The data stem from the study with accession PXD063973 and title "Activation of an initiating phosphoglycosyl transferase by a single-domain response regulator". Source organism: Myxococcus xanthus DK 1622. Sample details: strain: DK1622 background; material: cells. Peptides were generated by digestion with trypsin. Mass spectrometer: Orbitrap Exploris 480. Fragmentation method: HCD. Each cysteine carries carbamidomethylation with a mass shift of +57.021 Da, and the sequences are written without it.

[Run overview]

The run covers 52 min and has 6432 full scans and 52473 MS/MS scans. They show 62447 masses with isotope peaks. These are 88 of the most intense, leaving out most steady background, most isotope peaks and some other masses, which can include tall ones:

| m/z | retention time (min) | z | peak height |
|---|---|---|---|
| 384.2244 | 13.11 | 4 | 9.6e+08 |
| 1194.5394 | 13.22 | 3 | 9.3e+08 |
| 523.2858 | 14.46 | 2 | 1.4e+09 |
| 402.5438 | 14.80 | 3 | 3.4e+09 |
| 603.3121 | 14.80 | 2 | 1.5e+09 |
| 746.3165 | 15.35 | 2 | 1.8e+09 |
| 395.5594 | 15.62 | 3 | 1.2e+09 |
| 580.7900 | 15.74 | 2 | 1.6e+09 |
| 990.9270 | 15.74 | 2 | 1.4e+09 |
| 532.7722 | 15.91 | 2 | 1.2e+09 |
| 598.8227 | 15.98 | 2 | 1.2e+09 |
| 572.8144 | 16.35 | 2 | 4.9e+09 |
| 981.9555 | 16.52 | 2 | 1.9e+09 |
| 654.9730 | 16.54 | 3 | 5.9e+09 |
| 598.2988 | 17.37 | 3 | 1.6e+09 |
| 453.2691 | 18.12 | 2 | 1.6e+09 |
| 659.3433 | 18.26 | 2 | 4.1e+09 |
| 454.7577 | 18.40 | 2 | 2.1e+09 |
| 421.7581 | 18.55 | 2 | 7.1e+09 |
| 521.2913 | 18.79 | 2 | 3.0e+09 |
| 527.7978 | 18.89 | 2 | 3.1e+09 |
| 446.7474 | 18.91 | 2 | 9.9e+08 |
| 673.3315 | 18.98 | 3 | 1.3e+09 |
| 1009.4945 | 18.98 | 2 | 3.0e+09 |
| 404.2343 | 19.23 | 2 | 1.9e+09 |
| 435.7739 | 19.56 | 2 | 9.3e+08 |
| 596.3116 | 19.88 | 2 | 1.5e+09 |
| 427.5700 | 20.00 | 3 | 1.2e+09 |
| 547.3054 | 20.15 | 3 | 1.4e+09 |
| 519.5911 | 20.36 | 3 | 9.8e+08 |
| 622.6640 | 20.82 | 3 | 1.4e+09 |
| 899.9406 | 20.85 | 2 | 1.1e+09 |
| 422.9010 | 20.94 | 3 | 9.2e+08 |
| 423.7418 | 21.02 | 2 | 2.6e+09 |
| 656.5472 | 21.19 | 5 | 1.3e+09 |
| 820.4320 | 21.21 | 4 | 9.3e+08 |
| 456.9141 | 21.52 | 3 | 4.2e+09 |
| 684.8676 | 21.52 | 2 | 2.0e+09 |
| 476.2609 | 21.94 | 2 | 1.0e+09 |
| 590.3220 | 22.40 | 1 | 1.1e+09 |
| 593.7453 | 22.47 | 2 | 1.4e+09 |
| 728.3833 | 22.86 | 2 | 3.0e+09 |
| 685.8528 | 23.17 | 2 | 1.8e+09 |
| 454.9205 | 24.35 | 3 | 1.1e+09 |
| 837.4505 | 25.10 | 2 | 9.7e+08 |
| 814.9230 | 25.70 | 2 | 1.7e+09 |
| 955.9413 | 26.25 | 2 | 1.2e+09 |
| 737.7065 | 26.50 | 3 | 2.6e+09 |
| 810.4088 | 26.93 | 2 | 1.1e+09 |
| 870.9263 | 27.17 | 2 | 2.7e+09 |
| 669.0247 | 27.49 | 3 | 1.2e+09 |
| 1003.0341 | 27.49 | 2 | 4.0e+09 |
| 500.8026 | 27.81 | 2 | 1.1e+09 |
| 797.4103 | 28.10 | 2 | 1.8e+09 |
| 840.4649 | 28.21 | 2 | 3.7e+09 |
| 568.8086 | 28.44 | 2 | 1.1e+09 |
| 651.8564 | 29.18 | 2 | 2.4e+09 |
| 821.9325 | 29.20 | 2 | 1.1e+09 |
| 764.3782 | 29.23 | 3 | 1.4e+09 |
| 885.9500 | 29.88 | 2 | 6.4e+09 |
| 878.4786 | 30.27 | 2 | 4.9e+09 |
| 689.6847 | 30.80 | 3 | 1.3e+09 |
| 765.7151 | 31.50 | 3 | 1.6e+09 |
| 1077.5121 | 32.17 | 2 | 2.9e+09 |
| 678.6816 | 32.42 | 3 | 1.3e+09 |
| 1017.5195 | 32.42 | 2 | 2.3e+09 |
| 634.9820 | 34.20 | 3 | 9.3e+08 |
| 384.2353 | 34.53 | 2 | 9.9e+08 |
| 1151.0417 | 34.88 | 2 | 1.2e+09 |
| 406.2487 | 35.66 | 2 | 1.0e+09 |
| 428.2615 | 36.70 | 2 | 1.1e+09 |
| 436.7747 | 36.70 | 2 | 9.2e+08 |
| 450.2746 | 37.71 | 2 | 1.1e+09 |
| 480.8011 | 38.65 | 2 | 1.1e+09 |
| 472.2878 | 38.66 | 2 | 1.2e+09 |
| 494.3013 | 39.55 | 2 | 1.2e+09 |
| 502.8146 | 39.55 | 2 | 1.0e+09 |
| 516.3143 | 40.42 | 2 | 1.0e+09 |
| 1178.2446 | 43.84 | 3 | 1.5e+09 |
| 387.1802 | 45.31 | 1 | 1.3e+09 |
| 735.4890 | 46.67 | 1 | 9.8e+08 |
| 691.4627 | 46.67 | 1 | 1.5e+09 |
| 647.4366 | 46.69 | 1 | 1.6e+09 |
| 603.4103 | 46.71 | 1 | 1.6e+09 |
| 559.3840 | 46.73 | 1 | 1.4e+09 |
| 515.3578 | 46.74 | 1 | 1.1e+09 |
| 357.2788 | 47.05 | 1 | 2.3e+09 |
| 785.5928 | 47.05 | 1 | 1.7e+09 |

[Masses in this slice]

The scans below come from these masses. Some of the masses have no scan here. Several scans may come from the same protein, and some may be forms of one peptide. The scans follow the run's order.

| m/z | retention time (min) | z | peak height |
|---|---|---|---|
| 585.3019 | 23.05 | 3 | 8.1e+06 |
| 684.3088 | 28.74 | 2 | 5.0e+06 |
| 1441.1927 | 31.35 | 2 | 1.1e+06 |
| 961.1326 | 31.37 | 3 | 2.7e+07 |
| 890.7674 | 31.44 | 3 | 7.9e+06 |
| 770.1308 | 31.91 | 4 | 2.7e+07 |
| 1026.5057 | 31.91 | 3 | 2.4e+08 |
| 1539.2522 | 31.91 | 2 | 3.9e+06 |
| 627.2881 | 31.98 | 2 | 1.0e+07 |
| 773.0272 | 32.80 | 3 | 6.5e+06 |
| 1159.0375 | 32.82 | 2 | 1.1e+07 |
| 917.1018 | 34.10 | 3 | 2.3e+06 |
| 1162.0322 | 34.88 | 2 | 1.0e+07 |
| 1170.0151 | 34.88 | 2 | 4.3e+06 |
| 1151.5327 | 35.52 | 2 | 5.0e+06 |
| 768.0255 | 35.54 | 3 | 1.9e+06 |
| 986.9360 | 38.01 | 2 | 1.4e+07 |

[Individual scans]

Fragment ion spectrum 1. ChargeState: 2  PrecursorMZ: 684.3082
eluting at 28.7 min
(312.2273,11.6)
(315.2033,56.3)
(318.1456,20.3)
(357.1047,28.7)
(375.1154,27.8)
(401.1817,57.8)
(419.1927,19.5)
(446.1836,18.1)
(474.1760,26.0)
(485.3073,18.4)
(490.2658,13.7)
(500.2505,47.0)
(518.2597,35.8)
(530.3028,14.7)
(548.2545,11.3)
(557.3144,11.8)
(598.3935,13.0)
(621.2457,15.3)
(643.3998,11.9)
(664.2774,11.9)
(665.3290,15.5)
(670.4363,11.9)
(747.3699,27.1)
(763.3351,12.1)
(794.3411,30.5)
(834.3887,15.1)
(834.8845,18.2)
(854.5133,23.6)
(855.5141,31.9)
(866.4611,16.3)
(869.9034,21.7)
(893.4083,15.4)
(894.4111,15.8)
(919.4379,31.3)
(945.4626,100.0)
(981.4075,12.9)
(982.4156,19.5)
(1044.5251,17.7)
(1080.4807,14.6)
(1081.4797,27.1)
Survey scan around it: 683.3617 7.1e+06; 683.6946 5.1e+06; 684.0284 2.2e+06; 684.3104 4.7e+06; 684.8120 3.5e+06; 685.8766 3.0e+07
Suggested sequence: DDSGVFPGYTVPN (confidence 50%)
Protein: Propionyl-CoA carboxylase, alpha subunit (pccA, Q1DDA2), if the peptide is right
Peak assignments:
b(4)-H2O: 357.1047
b(4): 375.1154
b(5): 474.1760
b(6): 621.2457
y(7): 747.3699

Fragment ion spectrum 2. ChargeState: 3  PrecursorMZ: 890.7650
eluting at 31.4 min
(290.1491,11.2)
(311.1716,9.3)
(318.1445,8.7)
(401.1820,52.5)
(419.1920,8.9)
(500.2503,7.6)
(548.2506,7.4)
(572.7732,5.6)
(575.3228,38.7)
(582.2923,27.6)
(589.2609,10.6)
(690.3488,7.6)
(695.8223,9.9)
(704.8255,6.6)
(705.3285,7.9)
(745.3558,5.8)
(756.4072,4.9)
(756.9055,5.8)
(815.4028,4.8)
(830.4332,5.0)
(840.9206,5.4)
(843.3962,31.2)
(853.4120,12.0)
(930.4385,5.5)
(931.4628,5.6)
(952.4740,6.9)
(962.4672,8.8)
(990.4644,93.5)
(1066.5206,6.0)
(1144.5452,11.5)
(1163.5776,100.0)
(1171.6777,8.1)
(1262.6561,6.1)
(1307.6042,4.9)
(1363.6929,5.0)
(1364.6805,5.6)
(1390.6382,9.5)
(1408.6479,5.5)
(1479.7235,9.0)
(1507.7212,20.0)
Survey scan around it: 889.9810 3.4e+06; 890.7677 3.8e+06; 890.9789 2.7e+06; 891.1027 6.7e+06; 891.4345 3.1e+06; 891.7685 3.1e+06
Suggested sequence: NVRDDSGVFPGYTVPNVYDPMISK (confidence 90%)
Protein: Propionyl-CoA carboxylase, alpha subunit (pccA, Q1DDA2)
Peak assignments:
internal-VPN: 311.1716
internal-PGY: 318.1445
internal-PGYT: 419.1920
b(11)^2: 572.7732
y(5): 575.3228
y(10)^2: 582.2923
internal-PNVYD: 589.2609
y(6): 690.3488
b(13)-H2O^2: 695.8223
b(13)^2: 704.8255
b(13)^2+i: 705.3285
b(14)-H2O^2: 745.3558
a(8): 815.4028
y(15)^2: 840.9206
b(8): 843.3962
y(7): 853.4120
y(8): 952.4740
a(9): 962.4672
b(9): 990.4644
y(9): 1066.5206
b(11): 1144.5452
y(10): 1163.5776
y(11): 1262.6561
b(12): 1307.6042
y(12): 1363.6929
b(13)-H2O: 1390.6382
b(13): 1408.6479
a(14): 1479.7235
b(14): 1507.7212

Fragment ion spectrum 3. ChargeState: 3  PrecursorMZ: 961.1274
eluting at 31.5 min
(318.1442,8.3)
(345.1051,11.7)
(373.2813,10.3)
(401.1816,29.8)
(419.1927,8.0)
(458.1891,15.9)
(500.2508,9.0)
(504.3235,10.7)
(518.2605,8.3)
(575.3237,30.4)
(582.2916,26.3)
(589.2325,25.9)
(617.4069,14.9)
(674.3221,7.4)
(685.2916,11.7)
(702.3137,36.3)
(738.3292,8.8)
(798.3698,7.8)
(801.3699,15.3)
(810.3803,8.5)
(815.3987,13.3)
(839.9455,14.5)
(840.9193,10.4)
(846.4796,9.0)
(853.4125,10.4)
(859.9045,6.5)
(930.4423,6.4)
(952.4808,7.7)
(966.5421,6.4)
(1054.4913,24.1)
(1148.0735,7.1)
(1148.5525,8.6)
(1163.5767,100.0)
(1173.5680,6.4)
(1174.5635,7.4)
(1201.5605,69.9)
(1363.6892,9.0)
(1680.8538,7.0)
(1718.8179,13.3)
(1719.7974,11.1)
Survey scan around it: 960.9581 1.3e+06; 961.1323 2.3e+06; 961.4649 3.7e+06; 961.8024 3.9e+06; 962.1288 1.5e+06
Against scan 2, this peptide measures about 211.09 Da heavier. The peaks in common include that scan's y(5), y(7), y(8), y(10), y(10)^2, y(12) and y(15)^2. Moved by the same mass, divided by the ion's charge: that scan's b(8) to 1054.4913 (b(11) here), b(9) to 1201.5605 (b(12) here), b(13)^2 to 810.3803 (b(16)^2 here), b(14) to 1718.8179 (b(17) here).
Suggested sequence: GGPNVRDDSGVFPGYTVPNVYDPMISK (confidence 90%)
Protein: Propionyl-CoA carboxylase, alpha subunit (pccA, Q1DDA2)
Peak assignments:
internal-PGY: 318.1442
internal-PGYT: 419.1927
internal-PGYTV: 518.2605
y(5): 575.3237
y(10)^2: 582.2916
b(16)-H2O^2: 801.3699
b(16)^2: 810.3803
y(15)^2: 840.9193
y(7): 853.4125
b(17)^2: 859.9045
y(8): 952.4808
b(11): 1054.4913
y(10): 1163.5767
a(12): 1173.5680
a(12)+i: 1174.5635
b(12): 1201.5605
y(12): 1363.6892
b(17): 1718.8179

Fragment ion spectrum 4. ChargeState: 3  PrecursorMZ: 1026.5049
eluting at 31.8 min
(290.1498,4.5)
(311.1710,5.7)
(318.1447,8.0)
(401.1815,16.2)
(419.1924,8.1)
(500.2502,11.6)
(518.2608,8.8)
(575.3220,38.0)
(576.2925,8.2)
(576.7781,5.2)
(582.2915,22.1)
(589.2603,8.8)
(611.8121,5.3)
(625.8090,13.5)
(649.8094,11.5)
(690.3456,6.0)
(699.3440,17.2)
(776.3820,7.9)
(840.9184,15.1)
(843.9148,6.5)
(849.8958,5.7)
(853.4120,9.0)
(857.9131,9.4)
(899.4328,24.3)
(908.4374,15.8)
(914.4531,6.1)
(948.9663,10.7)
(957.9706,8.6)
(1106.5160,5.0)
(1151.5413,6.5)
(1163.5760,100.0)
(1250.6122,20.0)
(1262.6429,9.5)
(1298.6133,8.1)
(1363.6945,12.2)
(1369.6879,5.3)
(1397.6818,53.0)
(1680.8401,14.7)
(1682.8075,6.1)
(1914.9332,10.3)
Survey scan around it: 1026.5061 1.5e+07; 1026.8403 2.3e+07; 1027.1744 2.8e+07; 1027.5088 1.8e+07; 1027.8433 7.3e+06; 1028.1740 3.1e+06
Relative to scan 3, this peptide measures about 196.13 Da heavier. The peaks in common include that scan's y(5), y(7), y(10), y(10)^2, y(12) and y(15)^2. Moved by the same mass, divided by the ion's charge: scan 3's b(11) to 1250.6122 (b(13) here), b(12) to 1397.6818 (b(14) here), b(16)^2 to 908.4374 (b(18)^2 here), b(17) to 1914.9332 (b(19) here), b(17)^2 to 957.9706 (b(19)^2 here).
Suggested sequence: VPGGPNVRDDSGVFPGYTVPNVYDPMISK (confidence 90%)
Protein: Propionyl-CoA carboxylase, alpha subunit (pccA, Q1DDA2)
Peak assignments:
b(4): 311.1710
internal-PGY: 318.1447
internal-PGYT: 419.1924
internal-PGYTV: 518.2608
y(5): 575.3220
y(10)^2: 582.2915
internal-PNVYD: 589.2603
b(13)^2: 625.8090
y(6): 690.3456
b(14)^2: 699.3440
b(16)^2: 776.3820
y(15)^2: 840.9184
y(7): 853.4120
b(17)^2: 857.9131
b(18)-H2O^2: 899.4328
b(18)^2: 908.4374
y(16)^2: 914.4531
b(19)-H2O^2: 948.9663
b(19)^2: 957.9706
b(12): 1151.5413
y(10): 1163.5760
b(13): 1250.6122
y(11): 1262.6429
y(12): 1363.6945
a(14): 1369.6879
b(14): 1397.6818
y(15): 1680.8401
b(19): 1914.9332

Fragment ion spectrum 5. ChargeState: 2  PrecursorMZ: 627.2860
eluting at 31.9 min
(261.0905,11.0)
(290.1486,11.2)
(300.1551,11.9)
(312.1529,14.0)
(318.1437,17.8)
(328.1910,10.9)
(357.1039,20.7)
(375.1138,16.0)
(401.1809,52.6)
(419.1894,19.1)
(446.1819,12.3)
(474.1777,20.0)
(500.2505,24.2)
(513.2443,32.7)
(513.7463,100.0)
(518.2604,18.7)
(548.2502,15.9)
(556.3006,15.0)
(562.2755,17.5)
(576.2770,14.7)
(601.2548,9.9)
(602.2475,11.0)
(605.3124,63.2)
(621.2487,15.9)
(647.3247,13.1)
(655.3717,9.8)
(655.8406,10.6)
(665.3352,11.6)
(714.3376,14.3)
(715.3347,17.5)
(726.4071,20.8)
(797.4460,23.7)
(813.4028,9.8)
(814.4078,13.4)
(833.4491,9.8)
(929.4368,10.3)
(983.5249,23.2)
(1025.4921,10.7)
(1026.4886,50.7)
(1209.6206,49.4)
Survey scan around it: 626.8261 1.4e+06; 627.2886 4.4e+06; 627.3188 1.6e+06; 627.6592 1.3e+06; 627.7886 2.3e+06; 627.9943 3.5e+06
Suggested sequence: DDSGVFPGYTVP (confidence 70%)
Protein: Propionyl-CoA carboxylase, alpha subunit (pccA, Q1DDA2), if the peptide is right
Peak assignments:
b(4)-H2O: 357.1039
b(4): 375.1138
b(5): 474.1777
y(5)-H2O: 518.2604
b(6): 621.2487

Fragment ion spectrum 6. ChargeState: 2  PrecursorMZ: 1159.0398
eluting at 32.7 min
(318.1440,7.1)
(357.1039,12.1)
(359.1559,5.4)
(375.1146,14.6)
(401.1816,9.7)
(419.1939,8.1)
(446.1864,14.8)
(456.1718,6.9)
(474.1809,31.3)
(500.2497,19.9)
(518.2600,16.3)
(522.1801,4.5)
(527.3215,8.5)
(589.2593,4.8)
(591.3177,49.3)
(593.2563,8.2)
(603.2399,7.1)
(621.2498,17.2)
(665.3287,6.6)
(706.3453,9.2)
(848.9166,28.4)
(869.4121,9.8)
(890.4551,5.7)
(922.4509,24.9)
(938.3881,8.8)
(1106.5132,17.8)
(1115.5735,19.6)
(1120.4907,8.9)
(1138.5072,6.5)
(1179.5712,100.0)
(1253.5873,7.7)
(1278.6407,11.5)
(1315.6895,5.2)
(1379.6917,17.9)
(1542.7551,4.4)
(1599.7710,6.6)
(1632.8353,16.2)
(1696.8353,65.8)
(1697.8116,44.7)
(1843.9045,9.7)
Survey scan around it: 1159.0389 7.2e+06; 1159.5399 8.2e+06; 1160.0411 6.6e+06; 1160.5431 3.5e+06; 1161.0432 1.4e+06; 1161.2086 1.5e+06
Suggested sequence: DDSGVFPGYTVPNVYDPM[Oxidation]ISK (confidence 99%)
Protein: Propionyl-CoA carboxylase, alpha subunit (pccA, Q1DDA2)
Peak assignments:
internal-PGY: 318.1440
b(4)-H2O: 357.1039
internal-DSGV: 359.1559
b(4): 375.1146
internal-PGYT: 419.1939
a(5): 446.1864
b(5)-H2O: 456.1718
b(5): 474.1809
internal-PGYTV: 518.2600
y(5)-CH4SO: 527.3215
internal-PNVYD: 589.2593
y(5): 591.3177
a(6): 593.2563
b(6)-H2O: 603.2399
b(6): 621.2498
y(6): 706.3453
y(15)^2: 848.9166
y(7): 869.4121
y(16)-CH4SO^2: 890.4551
y(16)^2: 922.4509
b(9): 938.3881
y(10)-CH4SO: 1115.5735
b(11)-H2O: 1120.4907
b(11): 1138.5072
y(10): 1179.5712
y(11): 1278.6407
y(12)-CH4SO: 1315.6895
y(12): 1379.6917
y(13): 1542.7551
y(14): 1599.7710
y(15)-CH4SO: 1632.8353
y(15): 1696.8353
y(16): 1843.9045

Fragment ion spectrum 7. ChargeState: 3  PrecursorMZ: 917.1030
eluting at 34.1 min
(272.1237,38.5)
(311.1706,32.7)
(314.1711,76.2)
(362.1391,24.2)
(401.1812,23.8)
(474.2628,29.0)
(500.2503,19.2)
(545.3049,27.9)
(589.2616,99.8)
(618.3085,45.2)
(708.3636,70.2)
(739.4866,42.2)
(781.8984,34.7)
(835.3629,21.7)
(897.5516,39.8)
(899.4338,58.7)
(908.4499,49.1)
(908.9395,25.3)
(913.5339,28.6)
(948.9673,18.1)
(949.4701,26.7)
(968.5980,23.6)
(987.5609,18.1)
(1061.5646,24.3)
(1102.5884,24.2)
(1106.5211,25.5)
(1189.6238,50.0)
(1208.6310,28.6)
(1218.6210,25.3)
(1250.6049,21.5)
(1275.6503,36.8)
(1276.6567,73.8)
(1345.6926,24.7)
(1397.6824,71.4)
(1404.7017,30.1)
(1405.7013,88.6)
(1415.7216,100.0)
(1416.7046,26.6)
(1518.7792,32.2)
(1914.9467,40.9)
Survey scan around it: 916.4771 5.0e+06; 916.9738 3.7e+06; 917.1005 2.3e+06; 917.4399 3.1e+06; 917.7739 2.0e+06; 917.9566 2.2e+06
Against scan 4, this peptide measures about 328.21 Da lighter. Recurring here: that scan's b(4), b(13), b(14), b(18)^2 and b(19). Shifted by that mass: scan 4's y(6) to 362.1391 (y(3) here), y(10) to 835.3629 (y(7) here).
Suggested sequence: VPGGPNVRDDSGVFPGYTVPNVYDPM (confidence 60%)
Protein: Propionyl-CoA carboxylase, alpha subunit (pccA, Q1DDA2), if the peptide is right
Peak assignments:
b(4): 311.1706
y(3): 362.1391
internal-PNVYD: 589.2616
y(7): 835.3629
b(18)-H2O^2: 899.4338
b(18)^2: 908.4499
b(19)-H2O^2: 948.9673
b(19)-NH3^2: 949.4701
b(13): 1250.6049
b(14): 1397.6824
b(19): 1914.9467

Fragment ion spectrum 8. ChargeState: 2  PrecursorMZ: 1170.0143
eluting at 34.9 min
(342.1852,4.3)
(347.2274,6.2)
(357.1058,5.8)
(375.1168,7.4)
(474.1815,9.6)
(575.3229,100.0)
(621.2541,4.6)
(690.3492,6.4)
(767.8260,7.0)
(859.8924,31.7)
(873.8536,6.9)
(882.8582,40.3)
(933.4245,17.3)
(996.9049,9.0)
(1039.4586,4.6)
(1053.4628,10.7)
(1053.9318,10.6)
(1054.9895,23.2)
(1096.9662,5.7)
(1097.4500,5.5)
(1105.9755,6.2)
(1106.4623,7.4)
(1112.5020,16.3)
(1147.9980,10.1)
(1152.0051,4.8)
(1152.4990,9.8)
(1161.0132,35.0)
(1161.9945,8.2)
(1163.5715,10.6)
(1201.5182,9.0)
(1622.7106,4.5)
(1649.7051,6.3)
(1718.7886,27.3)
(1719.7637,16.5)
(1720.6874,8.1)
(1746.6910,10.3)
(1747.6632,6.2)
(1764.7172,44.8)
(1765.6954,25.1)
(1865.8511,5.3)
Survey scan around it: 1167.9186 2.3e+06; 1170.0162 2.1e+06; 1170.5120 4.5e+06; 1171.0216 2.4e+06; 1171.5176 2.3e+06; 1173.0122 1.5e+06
Suggested sequence: none found

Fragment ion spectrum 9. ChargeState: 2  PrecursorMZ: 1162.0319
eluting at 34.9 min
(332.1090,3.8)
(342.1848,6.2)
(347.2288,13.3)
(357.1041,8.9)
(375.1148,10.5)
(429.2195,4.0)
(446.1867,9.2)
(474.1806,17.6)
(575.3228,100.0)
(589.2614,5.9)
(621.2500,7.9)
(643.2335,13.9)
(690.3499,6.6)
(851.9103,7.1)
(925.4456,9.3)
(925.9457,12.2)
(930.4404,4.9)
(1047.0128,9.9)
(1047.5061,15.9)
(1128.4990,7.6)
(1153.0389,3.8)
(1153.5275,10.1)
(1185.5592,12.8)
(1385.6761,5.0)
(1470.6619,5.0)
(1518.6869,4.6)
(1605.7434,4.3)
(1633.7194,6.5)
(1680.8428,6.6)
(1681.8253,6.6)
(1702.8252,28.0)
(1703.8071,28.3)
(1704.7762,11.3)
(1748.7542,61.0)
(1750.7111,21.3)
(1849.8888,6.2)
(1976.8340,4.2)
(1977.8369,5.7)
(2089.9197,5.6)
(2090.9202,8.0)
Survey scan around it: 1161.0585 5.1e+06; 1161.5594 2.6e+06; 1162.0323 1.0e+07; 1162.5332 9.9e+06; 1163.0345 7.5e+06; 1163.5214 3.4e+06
Suggested sequence: none found

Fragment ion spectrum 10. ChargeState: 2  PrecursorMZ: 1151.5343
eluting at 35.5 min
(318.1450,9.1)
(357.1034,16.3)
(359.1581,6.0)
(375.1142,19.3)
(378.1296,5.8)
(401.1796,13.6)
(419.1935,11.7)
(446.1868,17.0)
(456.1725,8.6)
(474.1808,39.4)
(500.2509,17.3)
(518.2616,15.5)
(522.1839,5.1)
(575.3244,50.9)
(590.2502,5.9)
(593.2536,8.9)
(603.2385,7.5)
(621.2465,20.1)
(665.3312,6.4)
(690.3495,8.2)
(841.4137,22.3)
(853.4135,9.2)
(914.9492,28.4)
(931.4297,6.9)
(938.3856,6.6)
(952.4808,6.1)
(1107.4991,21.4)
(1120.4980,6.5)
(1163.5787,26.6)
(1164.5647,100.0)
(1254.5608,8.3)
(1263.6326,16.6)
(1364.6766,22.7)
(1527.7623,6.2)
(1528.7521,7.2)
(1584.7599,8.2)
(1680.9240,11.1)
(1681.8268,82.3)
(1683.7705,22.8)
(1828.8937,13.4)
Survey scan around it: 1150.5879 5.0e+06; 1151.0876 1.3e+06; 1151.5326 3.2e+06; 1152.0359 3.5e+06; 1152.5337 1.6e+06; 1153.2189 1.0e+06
Relative to scan 6, the neutral mass is about 15.01 Da lighter. Recurring here: that scan's b(4), b(5), b(6) and b(9). Moved by the same mass: that scan's y(10) to 1164.5647, y(11) to 1263.6326, y(12) to 1364.6766, y(13) to 1527.7623, y(14) to 1584.7599.
Suggested sequence: DDSGVFPGYTVPN[Deamidated]VYDPMISK (confidence 98%)
Protein: Propionyl-CoA carboxylase, alpha subunit (pccA, Q1DDA2)
Peak assignments:
internal-PGY: 318.1450
b(4)-H2O: 357.1034
internal-DSGV: 359.1581
b(4): 375.1142
internal-PGYT: 419.1935
a(5): 446.1868
b(5)-H2O: 456.1725
b(5): 474.1808
internal-PGYTV: 518.2616
y(5): 575.3244
internal-PN[Deamidated]VYD: 590.2502
a(6): 593.2536
b(6)-H2O: 603.2385
b(6): 621.2465
y(6): 690.3495
y(15)^2: 841.4137
y(7): 853.4135
y(16)^2: 914.9492
b(9): 938.3856
y(8): 952.4808
b(11)-H2O: 1120.4980
y(10): 1164.5647
y(11): 1263.6326
y(12): 1364.6766
y(13): 1527.7623
y(14): 1584.7599
y(15): 1681.8268
y(16): 1828.8937

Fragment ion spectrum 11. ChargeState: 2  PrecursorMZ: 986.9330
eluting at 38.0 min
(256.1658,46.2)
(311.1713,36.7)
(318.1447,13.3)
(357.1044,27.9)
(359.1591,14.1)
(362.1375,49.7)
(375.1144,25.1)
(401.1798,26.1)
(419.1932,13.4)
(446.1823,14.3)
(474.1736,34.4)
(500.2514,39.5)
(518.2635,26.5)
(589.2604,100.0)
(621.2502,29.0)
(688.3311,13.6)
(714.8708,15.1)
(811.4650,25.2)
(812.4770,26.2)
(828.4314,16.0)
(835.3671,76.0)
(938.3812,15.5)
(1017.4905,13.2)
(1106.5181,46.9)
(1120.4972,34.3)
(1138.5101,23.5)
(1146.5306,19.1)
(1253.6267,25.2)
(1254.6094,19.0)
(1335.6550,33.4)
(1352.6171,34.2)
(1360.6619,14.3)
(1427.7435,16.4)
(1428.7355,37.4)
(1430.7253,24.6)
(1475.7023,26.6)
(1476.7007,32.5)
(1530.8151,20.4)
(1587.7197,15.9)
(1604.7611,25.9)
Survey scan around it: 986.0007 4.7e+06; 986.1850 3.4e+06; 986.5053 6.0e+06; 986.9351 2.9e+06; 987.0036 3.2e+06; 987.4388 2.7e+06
Relative to scan 10, this peptide measures about 329.20 Da lighter. Shared peaks include that scan's b(4), b(6) and b(9). Moved by the same mass: scan 10's y(10) to 835.3671 (y(7) here), y(15) to 1352.6171 (y(12) here).
Suggested sequence: DDSGVFPGYTVPNVYDPM (confidence 90%)
Protein: Propionyl-CoA carboxylase, alpha subunit (pccA, Q1DDA2)
Peak assignments:
internal-VPN: 311.1713
internal-PGY: 318.1447
b(4)-H2O: 357.1044
y(3): 362.1375
b(4): 375.1144
internal-PGYT: 419.1932
internal-PGYTV: 518.2635
internal-PNVYD: 589.2604
b(6): 621.2502
y(7): 835.3671
b(9): 938.3812
b(11)-H2O: 1120.4972
b(11): 1138.5101
y(12): 1352.6171

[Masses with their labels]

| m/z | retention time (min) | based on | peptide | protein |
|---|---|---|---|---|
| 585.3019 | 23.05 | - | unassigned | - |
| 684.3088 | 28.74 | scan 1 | DDSGVFPGYTVPN (only a guess) | pccA, if the peptide is right |
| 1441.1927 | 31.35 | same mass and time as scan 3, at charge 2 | GGPNVRDDSGVFPGYTVPNVYDPMISK | pccA |
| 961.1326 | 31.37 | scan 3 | GGPNVRDDSGVFPGYTVPNVYDPMISK | pccA |
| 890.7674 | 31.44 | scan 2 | NVRDDSGVFPGYTVPNVYDPMISK | pccA |
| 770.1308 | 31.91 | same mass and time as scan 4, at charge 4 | VPGGPNVRDDSGVFPGYTVPNVYDPMISK | pccA |
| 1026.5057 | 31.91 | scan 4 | VPGGPNVRDDSGVFPGYTVPNVYDPMISK | pccA |
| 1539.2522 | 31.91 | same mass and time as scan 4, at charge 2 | VPGGPNVRDDSGVFPGYTVPNVYDPMISK | pccA |
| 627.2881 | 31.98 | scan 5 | DDSGVFPGYTVP (uncertain) | pccA, if the peptide is right |
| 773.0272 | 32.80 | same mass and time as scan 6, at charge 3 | DDSGVFPGYTVPNVYDPM[Oxidation]ISK | pccA |
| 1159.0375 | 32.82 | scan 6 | DDSGVFPGYTVPNVYDPM[Oxidation]ISK | pccA |
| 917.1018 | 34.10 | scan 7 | VPGGPNVRDDSGVFPGYTVPNVYDPM (uncertain) | pccA, if the peptide is right |
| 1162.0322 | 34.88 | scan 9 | unassigned | - |
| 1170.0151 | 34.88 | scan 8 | unassigned | - |
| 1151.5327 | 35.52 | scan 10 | DDSGVFPGYTVPN[Deamidated]VYDPMISK | pccA |
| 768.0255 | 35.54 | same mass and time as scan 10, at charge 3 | DDSGVFPGYTVPN[Deamidated]VYDPMISK | pccA |
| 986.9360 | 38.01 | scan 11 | DDSGVFPGYTVPNVYDPM | pccA |

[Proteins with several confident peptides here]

- Scans 2, 3, 4, 6, 10 and 11: 5 peptides of Propionyl-CoA carboxylase, alpha subunit (pccA, Q1DDA2). These scans cover residues 361-389 of its 505 residues. Scans 1, 5 and 7 may belong here too.